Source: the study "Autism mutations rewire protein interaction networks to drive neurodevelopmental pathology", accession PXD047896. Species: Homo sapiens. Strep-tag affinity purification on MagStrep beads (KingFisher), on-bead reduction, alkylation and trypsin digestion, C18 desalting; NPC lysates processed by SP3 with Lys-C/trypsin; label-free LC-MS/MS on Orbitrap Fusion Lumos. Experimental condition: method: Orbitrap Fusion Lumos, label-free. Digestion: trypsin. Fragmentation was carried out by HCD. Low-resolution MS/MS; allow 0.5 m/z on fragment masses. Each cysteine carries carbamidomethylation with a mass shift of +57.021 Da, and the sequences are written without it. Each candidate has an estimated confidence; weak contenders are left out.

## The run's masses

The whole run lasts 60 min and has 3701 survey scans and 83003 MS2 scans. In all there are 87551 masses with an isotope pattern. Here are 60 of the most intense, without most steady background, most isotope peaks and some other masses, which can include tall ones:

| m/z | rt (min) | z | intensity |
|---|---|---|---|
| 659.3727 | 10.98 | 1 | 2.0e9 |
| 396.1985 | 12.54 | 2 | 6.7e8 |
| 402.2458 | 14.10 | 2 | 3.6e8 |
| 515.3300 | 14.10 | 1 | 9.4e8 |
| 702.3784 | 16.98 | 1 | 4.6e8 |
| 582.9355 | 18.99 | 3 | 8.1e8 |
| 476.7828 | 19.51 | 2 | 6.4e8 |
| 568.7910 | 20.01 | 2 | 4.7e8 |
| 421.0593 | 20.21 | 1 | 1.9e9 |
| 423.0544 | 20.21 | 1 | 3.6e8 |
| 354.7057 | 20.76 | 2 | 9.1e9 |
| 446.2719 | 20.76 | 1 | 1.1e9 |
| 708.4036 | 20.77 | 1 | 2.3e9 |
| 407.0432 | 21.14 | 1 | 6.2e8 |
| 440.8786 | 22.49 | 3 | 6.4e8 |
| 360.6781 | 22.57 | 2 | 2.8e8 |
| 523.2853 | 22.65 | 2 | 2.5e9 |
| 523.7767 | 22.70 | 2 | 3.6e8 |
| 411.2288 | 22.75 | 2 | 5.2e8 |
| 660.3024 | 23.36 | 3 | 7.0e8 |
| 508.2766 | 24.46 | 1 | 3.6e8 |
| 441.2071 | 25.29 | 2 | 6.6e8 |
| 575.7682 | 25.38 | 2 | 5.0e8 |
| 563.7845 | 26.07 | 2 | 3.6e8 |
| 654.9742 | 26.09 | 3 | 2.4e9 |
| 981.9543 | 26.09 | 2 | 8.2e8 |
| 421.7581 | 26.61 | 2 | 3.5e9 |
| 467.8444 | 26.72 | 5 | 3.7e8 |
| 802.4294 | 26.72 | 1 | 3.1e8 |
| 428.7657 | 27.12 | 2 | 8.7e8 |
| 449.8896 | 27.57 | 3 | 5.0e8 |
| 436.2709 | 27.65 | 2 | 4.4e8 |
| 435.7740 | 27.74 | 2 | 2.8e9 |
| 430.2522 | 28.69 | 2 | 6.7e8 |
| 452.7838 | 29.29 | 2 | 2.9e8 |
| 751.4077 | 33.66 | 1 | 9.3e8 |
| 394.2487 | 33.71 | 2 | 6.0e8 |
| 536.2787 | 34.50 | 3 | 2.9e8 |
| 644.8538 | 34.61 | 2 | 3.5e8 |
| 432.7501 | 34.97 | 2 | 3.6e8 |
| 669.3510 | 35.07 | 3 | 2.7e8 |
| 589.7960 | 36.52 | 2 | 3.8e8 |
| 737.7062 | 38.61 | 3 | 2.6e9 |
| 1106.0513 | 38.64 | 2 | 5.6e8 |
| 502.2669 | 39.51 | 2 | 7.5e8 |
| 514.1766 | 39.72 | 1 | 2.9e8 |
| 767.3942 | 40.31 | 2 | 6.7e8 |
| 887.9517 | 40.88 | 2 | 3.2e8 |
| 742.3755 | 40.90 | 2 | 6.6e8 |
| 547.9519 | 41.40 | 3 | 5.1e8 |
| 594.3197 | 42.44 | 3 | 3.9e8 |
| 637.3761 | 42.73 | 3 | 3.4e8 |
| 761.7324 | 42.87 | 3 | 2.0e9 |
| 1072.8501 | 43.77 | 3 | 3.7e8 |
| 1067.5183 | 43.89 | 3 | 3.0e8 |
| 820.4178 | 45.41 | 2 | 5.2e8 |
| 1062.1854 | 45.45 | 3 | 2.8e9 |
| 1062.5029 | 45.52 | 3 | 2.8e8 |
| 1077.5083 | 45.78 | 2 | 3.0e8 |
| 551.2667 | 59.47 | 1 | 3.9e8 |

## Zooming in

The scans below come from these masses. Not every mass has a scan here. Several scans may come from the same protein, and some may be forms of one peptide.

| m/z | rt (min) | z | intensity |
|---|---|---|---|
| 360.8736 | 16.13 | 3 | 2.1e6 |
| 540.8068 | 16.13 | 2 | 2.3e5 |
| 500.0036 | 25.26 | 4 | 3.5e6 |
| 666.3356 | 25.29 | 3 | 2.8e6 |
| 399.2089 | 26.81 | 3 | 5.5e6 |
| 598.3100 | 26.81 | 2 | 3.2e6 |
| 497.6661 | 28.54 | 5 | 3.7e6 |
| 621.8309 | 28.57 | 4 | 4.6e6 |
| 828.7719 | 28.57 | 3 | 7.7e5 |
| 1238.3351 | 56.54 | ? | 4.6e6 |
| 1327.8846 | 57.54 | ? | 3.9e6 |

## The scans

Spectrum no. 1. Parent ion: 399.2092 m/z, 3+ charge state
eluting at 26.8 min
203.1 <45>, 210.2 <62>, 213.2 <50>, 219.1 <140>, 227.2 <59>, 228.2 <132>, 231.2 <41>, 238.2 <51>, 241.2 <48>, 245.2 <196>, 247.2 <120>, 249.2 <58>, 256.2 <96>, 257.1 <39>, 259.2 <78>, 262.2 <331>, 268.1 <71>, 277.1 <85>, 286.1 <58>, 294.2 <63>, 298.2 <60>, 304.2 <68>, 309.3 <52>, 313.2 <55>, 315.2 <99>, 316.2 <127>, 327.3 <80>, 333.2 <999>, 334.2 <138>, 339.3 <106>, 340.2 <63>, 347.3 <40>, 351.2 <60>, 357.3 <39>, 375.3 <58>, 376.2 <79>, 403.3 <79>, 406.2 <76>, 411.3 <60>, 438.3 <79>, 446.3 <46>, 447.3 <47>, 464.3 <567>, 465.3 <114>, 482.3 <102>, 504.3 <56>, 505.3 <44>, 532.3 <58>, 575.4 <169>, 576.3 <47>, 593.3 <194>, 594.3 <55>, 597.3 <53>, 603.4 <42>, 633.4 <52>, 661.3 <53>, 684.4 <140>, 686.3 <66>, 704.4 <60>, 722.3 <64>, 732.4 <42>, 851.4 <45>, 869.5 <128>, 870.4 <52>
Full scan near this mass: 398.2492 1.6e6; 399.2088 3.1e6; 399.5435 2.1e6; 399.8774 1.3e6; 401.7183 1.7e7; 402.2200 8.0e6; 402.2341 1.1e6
Annotation:
m/z 210.2: b2-H2O
m/z 228.2: b2
m/z 245.2: y2-NH3
m/z 262.2: y2
m/z 309.3: b3-H2O
m/z 315.2: y3-H2O
m/z 316.2: y3-NH3
m/z 327.3: b3
m/z 333.2: y3
m/z 464.3: y4
m/z 465.3: y4 M+1
m/z 575.4: a5 or y5-H2O
m/z 593.3: y5
m/z 594.3: y5 M+1
m/z 603.4: b5
m/z 722.3: y6
m/z 732.4: b6
m/z 869.5: y7
m/z 870.4: y7 M+1
Possible sequences:
1. VKVFEEMASR - 99%
Protein: Glucocorticoid-induced transcript 1 protein (GLCCI1, Q86VQ1)

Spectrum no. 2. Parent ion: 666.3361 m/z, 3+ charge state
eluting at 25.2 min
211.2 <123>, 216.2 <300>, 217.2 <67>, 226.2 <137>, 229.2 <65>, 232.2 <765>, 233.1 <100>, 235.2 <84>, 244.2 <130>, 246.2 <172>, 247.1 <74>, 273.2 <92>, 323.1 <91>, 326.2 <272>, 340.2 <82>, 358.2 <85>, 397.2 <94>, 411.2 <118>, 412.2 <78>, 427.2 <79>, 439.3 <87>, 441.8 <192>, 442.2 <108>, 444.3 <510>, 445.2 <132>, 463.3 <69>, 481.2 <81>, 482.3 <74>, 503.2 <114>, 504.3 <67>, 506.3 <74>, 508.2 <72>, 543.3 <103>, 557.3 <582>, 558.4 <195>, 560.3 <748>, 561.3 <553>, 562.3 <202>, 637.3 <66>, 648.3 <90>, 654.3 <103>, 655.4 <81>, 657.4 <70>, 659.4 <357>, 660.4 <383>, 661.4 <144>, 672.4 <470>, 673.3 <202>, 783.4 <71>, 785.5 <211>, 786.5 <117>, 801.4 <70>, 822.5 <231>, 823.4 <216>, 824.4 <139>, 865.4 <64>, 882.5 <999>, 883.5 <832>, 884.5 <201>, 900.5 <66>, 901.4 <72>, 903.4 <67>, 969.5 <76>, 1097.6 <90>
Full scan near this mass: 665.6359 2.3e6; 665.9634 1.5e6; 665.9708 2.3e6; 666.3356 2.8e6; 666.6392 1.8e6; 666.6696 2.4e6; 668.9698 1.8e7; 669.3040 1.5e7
Annotation:
m/z 216.2: a2
m/z 226.2: b2-H2O
m/z 232.2: y2
m/z 244.2: b2
m/z 340.2: b3-H2O
m/z 358.2: b3
m/z 397.2: b4-H2O
m/z 427.2: y4-NH3
m/z 441.8: y8²⁺ or b8-H2O²⁺
m/z 444.3: y4
m/z 445.2: y4 M+1
m/z 481.2: b13³⁺
m/z 543.3: b5
m/z 557.3: y5
m/z 660.4: prec-H2O³⁺
m/z 672.4: y6 or b6
m/z 783.4: b7-H2O
m/z 785.5: y7
m/z 786.5: y7 M+1
m/z 801.4: b7
m/z 865.4: y8-NH3
m/z 882.5: y8
m/z 900.5: b8
m/z 969.5: b9-H2O
m/z 1097.6: y10
Possible sequences:
1. ENNGKEEVSKPLDIPDGR - 99%
Protein: Glucocorticoid-induced transcript 1 protein (GLCCI1, Q86VQ1)

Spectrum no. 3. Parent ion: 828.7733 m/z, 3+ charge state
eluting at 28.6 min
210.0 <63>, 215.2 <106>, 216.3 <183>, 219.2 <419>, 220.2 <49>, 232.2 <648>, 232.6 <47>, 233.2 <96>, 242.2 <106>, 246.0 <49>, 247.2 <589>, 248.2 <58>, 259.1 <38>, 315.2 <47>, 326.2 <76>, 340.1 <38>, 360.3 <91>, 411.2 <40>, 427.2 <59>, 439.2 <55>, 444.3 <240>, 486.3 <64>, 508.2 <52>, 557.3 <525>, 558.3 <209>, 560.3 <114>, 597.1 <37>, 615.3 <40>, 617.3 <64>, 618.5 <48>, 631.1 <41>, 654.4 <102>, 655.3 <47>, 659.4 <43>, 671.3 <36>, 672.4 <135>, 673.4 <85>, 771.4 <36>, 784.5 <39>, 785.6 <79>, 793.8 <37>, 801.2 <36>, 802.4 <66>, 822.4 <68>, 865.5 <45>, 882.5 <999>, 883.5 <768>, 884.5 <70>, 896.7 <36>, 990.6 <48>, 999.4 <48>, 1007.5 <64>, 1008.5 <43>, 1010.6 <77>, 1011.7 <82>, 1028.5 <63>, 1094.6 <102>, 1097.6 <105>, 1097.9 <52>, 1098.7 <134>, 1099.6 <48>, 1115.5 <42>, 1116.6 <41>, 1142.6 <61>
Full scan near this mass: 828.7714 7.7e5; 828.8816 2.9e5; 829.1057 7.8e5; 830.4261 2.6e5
Compared with scan 2, the neutral mass is about 487.31 Da heavier. The peaks in common include scan 2's y2, y4, y5, y7, y8 and y10.
Annotation:
m/z 215.2: y2-NH3
m/z 219.2: a2
m/z 232.2: y2
m/z 247.2: b2
m/z 360.3: b3
m/z 444.3: y4
m/z 557.3: y5
m/z 558.3: y5 M+1
m/z 617.3: b5
m/z 654.4: y6-H2O or y12-H2O²⁺
m/z 672.4: y6
m/z 785.6: y7
m/z 865.5: y8-NH3
m/z 882.5: y8
m/z 1010.6: y9
m/z 1097.6: y10
m/z 1142.6: b10-NH3
Possible sequences:
1. VFIKENNGKEEVSKPLDIPDGR - 99%
Protein: Glucocorticoid-induced transcript 1 protein (GLCCI1, Q86VQ1)

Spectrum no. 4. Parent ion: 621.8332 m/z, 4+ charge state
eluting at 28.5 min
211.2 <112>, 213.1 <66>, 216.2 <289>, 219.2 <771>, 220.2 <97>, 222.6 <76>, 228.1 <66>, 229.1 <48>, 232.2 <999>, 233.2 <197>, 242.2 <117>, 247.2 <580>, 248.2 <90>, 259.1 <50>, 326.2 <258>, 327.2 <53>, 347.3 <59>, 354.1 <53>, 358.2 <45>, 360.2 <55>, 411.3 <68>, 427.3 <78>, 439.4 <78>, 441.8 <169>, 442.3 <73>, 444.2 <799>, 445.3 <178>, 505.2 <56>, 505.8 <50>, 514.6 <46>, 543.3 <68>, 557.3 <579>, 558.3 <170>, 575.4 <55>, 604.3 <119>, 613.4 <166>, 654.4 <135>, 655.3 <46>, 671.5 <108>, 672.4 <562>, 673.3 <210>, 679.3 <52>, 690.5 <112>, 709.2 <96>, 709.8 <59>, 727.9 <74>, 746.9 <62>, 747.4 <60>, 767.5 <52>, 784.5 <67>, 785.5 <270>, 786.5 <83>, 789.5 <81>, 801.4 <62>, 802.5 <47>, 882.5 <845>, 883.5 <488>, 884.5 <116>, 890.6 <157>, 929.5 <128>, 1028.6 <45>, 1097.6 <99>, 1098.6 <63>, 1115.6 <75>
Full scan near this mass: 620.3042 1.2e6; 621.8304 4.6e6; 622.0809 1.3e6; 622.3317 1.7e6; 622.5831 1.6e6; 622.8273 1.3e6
The same neutral mass as scan 3, in a different charge state and at about the same time. Shared peaks include that scan's b3, y2, y4, y5, y6, y7, y8 and y10.
Annotation:
m/z 219.2: a2
m/z 222.6: y4²⁺
m/z 232.2: y2
m/z 247.2: b2
m/z 347.3: y3
m/z 360.2: b3
m/z 427.3: y4-NH3
m/z 441.8: y8²⁺
m/z 444.2: y4
m/z 445.3: y4 M+1
m/z 557.3: y5
m/z 558.3: y5 M+1
m/z 654.4: y12-H2O²⁺ or y6-H2O
m/z 672.4: y6
m/z 673.3: y6 M+1
m/z 709.2: y19³⁺
m/z 727.9: y13²⁺
m/z 767.5: y7-H2O
m/z 785.5: y7
m/z 786.5: y7 M+1
m/z 882.5: y8
m/z 883.5: y8 M+1
m/z 1097.6: y10
m/z 1098.6: y10 M+1
Possible sequences:
1. VFIKENNGKEEVSKPLDIPDGR - 99%
Protein: Glucocorticoid-induced transcript 1 protein (GLCCI1, Q86VQ1)

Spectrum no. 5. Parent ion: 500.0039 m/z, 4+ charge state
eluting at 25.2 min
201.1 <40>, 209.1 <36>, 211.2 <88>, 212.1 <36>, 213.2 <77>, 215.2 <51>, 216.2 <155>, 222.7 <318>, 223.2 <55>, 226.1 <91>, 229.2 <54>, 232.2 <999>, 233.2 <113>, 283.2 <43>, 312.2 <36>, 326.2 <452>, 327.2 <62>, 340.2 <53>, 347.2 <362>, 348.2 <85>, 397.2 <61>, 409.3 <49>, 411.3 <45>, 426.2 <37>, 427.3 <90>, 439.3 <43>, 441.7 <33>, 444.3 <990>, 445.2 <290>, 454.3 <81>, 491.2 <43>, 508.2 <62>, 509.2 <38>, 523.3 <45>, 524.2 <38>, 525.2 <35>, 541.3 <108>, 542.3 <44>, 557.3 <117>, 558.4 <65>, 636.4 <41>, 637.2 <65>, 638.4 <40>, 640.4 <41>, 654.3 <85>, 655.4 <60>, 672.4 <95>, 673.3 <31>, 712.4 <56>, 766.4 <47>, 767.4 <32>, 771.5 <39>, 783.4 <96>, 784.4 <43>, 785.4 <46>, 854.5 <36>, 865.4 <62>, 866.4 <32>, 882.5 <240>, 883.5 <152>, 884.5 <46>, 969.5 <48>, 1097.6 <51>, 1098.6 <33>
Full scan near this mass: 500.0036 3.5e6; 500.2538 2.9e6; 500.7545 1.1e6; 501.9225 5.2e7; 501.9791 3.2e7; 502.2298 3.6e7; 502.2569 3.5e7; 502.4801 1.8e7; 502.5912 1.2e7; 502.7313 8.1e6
Same neutral mass as scan 2, at another charge and at about the same time. The peaks in common include that scan's y2, y4, y5, y7 and y8.
Annotation:
m/z 215.2: y2-NH3
m/z 216.2: a2
m/z 222.7: y4²⁺
m/z 226.1: b2-H2O
m/z 232.2: y2
m/z 340.2: b3-H2O
m/z 347.2: y3
m/z 397.2: b4-H2O
m/z 426.2: y4-H2O
m/z 427.3: y4-NH3
m/z 444.3: y4
m/z 445.2: y4 M+1
m/z 557.3: y5
m/z 672.4: y6 or b6
m/z 783.4: b7-H2O
m/z 785.4: y7
m/z 882.5: y8
Possible sequences:
1. ENNGKEEVSKPLDIPDGR - 90%
Protein: Glucocorticoid-induced transcript 1 protein (GLCCI1, Q86VQ1)

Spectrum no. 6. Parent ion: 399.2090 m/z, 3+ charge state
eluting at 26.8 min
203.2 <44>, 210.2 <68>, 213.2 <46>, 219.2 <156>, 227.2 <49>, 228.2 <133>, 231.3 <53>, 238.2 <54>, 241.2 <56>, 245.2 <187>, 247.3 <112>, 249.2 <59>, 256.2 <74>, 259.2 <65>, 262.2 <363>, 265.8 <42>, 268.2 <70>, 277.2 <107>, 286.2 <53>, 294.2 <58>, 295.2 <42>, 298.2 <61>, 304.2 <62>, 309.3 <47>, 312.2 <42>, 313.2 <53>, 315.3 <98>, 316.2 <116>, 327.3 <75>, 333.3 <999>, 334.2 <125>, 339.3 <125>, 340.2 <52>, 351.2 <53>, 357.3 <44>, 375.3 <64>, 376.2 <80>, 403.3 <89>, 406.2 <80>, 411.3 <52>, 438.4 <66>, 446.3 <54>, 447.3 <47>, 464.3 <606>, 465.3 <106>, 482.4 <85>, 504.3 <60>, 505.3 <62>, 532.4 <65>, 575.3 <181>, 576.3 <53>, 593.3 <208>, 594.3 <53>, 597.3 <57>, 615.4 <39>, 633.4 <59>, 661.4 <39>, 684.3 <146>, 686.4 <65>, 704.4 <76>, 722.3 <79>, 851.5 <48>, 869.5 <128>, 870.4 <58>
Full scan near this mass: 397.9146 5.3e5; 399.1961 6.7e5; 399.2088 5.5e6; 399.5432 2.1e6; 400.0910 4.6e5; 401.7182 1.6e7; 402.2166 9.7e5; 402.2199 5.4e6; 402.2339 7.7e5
Same precursor as scan 1 and at about the same time. Recurring here: that scan's b2, b3, y2, y3, y4, y5, y6 and y7.
Annotation:
m/z 210.2: b2-H2O
m/z 228.2: b2
m/z 245.2: y2-NH3
m/z 262.2: y2
m/z 309.3: b3-H2O
m/z 315.3: y3-H2O
m/z 316.2: y3-NH3
m/z 327.3: b3
m/z 333.3: y3
m/z 464.3: y4
m/z 465.3: y4 M+1
m/z 575.3: y5-H2O
m/z 593.3: y5
m/z 594.3: y5 M+1
m/z 722.3: y6
m/z 869.5: y7
m/z 870.4: y7 M+1
Possible sequences:
1. VKVFEEMASR - 99%
Protein: Glucocorticoid-induced transcript 1 protein (GLCCI1, Q86VQ1)

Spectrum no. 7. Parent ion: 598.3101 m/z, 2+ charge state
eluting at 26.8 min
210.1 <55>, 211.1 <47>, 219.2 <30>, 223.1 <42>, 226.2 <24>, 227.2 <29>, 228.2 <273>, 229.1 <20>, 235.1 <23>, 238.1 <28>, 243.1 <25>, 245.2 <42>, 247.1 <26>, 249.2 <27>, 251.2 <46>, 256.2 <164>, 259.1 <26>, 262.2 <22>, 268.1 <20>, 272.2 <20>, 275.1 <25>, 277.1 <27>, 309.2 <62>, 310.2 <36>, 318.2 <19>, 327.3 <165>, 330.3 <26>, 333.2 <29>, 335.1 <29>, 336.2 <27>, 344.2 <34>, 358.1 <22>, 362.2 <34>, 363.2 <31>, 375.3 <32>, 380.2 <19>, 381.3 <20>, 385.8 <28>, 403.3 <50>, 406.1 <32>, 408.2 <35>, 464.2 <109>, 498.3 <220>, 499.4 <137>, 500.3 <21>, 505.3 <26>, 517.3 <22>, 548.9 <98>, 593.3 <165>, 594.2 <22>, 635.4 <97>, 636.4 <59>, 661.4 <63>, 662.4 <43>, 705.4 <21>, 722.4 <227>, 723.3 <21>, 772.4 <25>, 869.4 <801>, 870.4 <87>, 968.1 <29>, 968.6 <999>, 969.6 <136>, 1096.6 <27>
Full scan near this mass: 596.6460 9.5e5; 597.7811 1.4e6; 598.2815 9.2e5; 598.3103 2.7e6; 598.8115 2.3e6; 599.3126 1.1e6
Same neutral mass as scan 1, in a different charge state and at about the same time. Shared peaks include scan 1's b2, b3, y2, y3, y4, y5, y6 and y7.
Annotation:
m/z 210.1: b2-H2O
m/z 228.2: b2
m/z 245.2: y2-NH3
m/z 262.2: y2
m/z 309.2: b3-H2O
m/z 327.3: b3
m/z 333.2: y3
m/z 464.2: y4
m/z 548.9: y9²⁺
m/z 593.3: y5
m/z 594.2: y5 M+1
m/z 705.4: y6-NH3
m/z 722.4: y6
m/z 723.3: y6 M+1
m/z 869.4: y7
m/z 870.4: y7 M+1
m/z 968.6: y8
m/z 969.6: y8 M+1
m/z 1096.6: y9
Possible sequences:
1. VKVFEEMASR - 99%
Protein: Glucocorticoid-induced transcript 1 protein (GLCCI1, Q86VQ1)

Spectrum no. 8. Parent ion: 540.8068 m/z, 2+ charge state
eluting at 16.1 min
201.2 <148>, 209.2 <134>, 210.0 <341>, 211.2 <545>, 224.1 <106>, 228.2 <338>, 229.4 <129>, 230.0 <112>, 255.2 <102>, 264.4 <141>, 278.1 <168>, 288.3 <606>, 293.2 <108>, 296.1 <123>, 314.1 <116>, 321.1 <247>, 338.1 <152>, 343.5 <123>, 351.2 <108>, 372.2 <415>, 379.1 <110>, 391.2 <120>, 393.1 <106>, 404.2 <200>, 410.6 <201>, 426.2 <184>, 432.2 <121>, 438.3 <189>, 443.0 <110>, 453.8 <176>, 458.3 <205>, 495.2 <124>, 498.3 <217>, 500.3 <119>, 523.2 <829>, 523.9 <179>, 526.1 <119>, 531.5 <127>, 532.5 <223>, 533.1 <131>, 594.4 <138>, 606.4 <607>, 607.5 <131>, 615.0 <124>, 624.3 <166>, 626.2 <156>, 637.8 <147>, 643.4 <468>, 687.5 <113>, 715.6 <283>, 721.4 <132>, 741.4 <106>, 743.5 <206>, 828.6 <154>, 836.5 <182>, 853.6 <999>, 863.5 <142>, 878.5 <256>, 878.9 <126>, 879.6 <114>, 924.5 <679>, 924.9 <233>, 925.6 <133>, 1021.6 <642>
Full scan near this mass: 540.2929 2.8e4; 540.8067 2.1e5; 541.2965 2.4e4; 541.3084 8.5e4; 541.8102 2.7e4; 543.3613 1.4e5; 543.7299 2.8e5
Annotation:
m/z 211.2: b2-NH3
m/z 228.2: b2
m/z 438.3: b4
m/z 458.3: y3-NH3
m/z 606.4: b6
m/z 607.5: b6 M+1
m/z 643.4: y5
m/z 743.5: b7
m/z 836.5: y7-NH3
m/z 853.6: y7
m/z 924.5: y8
Possible sequences:
1. RAPLPAHYR - 99%
Protein: Glucocorticoid-induced transcript 1 protein (GLCCI1, Q86VQ1)

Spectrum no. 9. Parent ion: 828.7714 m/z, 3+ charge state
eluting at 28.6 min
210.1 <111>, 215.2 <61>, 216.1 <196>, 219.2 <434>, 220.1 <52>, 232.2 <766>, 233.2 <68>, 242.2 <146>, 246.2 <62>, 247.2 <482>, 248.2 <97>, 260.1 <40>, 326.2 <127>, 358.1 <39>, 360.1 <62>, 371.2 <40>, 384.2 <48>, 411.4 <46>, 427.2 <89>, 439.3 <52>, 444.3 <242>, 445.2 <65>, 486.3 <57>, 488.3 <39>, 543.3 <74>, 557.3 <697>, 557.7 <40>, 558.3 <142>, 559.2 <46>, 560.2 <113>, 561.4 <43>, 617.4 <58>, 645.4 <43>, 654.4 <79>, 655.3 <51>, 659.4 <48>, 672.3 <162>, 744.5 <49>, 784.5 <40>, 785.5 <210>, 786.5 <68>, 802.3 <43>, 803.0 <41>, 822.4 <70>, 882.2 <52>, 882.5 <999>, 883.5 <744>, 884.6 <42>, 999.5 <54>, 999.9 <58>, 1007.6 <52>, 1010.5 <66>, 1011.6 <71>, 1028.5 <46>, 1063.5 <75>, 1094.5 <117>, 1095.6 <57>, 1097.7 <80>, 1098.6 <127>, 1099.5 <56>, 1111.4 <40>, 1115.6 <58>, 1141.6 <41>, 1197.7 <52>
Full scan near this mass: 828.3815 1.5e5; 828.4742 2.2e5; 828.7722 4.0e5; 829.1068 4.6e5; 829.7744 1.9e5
The same precursor as scan 3 and at about the same time. Recurring here: scan 3's y2, y4, y5, y6, y7, y8, y9 and y10.
Annotation:
m/z 215.2: y2-NH3
m/z 219.2: a2
m/z 232.2: y2
m/z 247.2: b2
m/z 427.2: y4-NH3
m/z 444.3: y4
m/z 445.2: y4 M+1
m/z 488.3: b4
m/z 557.3: y5
m/z 617.4: b5
m/z 672.3: y6
m/z 785.5: y7
m/z 786.5: y7 M+1
m/z 882.5: y8
m/z 1010.5: y9
m/z 1097.7: y10
m/z 1141.6: b10-H2O
Possible sequences:
1. VFIKENNGKEEVSKPLDIPDGR - 99%
Protein: Glucocorticoid-induced transcript 1 protein (GLCCI1, Q86VQ1)

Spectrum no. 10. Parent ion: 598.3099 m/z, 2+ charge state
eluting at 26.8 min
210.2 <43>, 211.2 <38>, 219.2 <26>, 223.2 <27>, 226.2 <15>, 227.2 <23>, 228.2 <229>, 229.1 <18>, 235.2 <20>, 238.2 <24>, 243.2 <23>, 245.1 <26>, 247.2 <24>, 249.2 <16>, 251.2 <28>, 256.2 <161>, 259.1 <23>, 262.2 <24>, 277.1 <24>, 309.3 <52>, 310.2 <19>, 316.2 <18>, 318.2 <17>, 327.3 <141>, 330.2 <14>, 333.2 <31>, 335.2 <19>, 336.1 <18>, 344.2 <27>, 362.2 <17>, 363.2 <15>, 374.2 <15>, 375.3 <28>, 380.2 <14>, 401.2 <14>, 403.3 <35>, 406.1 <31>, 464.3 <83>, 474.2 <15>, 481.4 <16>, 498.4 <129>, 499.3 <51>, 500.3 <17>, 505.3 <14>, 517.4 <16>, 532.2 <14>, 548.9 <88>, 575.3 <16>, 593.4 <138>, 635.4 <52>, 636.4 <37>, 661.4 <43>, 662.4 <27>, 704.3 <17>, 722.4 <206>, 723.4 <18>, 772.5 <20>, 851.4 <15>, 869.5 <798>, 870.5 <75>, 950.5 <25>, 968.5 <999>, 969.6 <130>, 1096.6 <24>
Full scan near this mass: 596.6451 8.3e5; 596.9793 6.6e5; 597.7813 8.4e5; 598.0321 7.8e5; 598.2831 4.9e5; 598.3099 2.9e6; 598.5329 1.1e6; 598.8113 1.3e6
The same neutral mass as scan 6, at another charge and at about the same time. Recurring here: that scan's b2, b3, y2, y3, y4, y5, y6 and y7.
Annotation:
m/z 210.2: b2-H2O
m/z 228.2: b2
m/z 245.1: y2-NH3
m/z 262.2: y2
m/z 309.3: b3-H2O
m/z 327.3: b3
m/z 333.2: y3
m/z 464.3: y4
m/z 548.9: y9²⁺
m/z 593.4: y5
m/z 722.4: y6
m/z 723.4: y6 M+1
m/z 869.5: y7
m/z 870.5: y7 M+1
m/z 950.5: y8-H2O
m/z 968.5: y8
m/z 969.6: y8 M+1
m/z 1096.6: y9
Possible sequences:
1. VKVFEEMASR - 99%
Protein: Glucocorticoid-induced transcript 1 protein (GLCCI1, Q86VQ1)

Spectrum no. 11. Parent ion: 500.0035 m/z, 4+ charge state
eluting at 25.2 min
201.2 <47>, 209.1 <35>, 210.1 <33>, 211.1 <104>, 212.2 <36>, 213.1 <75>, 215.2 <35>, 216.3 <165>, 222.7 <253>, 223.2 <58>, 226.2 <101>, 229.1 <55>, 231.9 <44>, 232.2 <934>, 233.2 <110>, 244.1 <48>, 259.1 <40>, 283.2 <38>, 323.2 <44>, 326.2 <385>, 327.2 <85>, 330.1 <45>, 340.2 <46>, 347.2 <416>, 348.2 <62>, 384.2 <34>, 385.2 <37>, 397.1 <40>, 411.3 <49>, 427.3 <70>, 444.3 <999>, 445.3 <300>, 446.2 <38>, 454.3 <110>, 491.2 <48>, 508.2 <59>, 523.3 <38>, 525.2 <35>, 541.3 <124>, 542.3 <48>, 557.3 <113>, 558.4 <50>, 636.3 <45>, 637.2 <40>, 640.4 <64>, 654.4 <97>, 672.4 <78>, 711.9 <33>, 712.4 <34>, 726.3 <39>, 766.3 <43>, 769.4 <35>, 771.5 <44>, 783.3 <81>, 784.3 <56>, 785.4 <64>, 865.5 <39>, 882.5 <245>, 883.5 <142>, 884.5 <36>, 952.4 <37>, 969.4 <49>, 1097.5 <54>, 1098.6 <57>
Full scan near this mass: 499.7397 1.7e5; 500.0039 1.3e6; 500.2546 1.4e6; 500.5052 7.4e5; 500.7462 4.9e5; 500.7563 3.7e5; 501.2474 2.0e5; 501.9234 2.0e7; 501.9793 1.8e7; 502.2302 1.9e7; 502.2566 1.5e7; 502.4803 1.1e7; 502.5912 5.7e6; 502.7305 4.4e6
Same neutral mass as scan 2, in a different charge state and at about the same time. The peaks in common include that scan's b2, y2, y4, y5, y7 and y8.
Annotation:
m/z 215.2: y2-NH3
m/z 216.3: a2
m/z 222.7: y4²⁺
m/z 226.2: b2-H2O
m/z 232.2: y2
m/z 244.1: b2
m/z 340.2: b3-H2O
m/z 347.2: y3
m/z 427.3: y4-NH3
m/z 444.3: y4
m/z 445.3: y4 M+1
m/z 557.3: y5
m/z 785.4: y7
m/z 865.5: y8-NH3
m/z 882.5: y8
m/z 969.4: b9-H2O
m/z 1098.6: b10-NH3
Possible sequences:
1. ENNGKEEVSKPLDIPDGR - 99%
Protein: Glucocorticoid-induced transcript 1 protein (GLCCI1, Q86VQ1)

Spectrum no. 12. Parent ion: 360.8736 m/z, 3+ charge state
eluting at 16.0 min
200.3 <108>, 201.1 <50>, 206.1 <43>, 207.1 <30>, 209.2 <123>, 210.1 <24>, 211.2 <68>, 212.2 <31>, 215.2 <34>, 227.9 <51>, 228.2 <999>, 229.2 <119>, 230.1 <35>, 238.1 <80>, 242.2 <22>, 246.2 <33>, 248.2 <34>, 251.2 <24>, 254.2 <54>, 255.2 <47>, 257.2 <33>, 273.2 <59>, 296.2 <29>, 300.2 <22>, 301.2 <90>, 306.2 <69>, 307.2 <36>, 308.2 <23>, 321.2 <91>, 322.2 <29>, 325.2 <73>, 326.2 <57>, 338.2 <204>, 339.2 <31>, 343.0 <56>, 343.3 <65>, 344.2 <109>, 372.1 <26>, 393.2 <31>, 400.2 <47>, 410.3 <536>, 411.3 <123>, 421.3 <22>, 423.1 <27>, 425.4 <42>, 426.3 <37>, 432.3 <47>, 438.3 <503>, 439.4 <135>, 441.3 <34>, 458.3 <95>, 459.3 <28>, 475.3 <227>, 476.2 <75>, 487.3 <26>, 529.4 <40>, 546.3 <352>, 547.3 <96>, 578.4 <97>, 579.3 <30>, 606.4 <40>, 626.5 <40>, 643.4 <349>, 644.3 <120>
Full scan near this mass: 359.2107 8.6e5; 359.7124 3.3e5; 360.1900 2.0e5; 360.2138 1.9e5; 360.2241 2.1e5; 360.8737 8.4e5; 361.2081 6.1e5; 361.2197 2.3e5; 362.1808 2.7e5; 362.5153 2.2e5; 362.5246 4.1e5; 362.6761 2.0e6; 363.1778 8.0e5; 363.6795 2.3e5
Same neutral mass as scan 8, in a different charge state and at about the same time. Recurring here: that scan's b2, b4, b6 and y5.
Annotation:
m/z 200.3: a2
m/z 228.2: b2
m/z 238.1: y3²⁺
m/z 321.2: y2-NH3
m/z 325.2: b3
m/z 338.2: y2
m/z 438.3: b4
m/z 439.4: b4 M+1
m/z 458.3: y3-NH3
m/z 459.3: y3-NH3 M+1
m/z 475.3: y3
m/z 476.2: y3 M+1
m/z 546.3: y4
m/z 547.3: y4 M+1
m/z 606.4: b6
m/z 643.4: y5
m/z 644.3: y5 M+1
Possible sequences:
1. RAPLPAHYR - 99%
Protein: Glucocorticoid-induced transcript 1 protein (GLCCI1, Q86VQ1)

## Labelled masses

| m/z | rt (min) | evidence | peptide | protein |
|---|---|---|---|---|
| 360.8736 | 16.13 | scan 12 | RAPLPAHYR | GLCCI1 |
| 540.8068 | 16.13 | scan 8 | RAPLPAHYR | GLCCI1 |
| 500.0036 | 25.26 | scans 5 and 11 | ENNGKEEVSKPLDIPDGR | GLCCI1 |
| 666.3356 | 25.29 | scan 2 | ENNGKEEVSKPLDIPDGR | GLCCI1 |
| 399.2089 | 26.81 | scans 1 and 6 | VKVFEEMASR | GLCCI1 |
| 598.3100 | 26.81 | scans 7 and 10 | VKVFEEMASR | GLCCI1 |
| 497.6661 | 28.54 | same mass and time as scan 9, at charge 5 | VFIKENNGKEEVSKPLDIPDGR | GLCCI1 |
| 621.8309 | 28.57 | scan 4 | VFIKENNGKEEVSKPLDIPDGR | GLCCI1 |
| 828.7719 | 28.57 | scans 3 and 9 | VFIKENNGKEEVSKPLDIPDGR | GLCCI1 |
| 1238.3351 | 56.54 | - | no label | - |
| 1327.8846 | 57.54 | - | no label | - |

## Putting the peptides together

- Scans 1, 2, 3, 4, 5, 6, 7, 8, 9, 10, 11 and 12: 4 peptides of Glucocorticoid-induced transcript 1 protein (GLCCI1, Q86VQ1). These scans cover residues 309-339 and 426-435 of its 547 residues.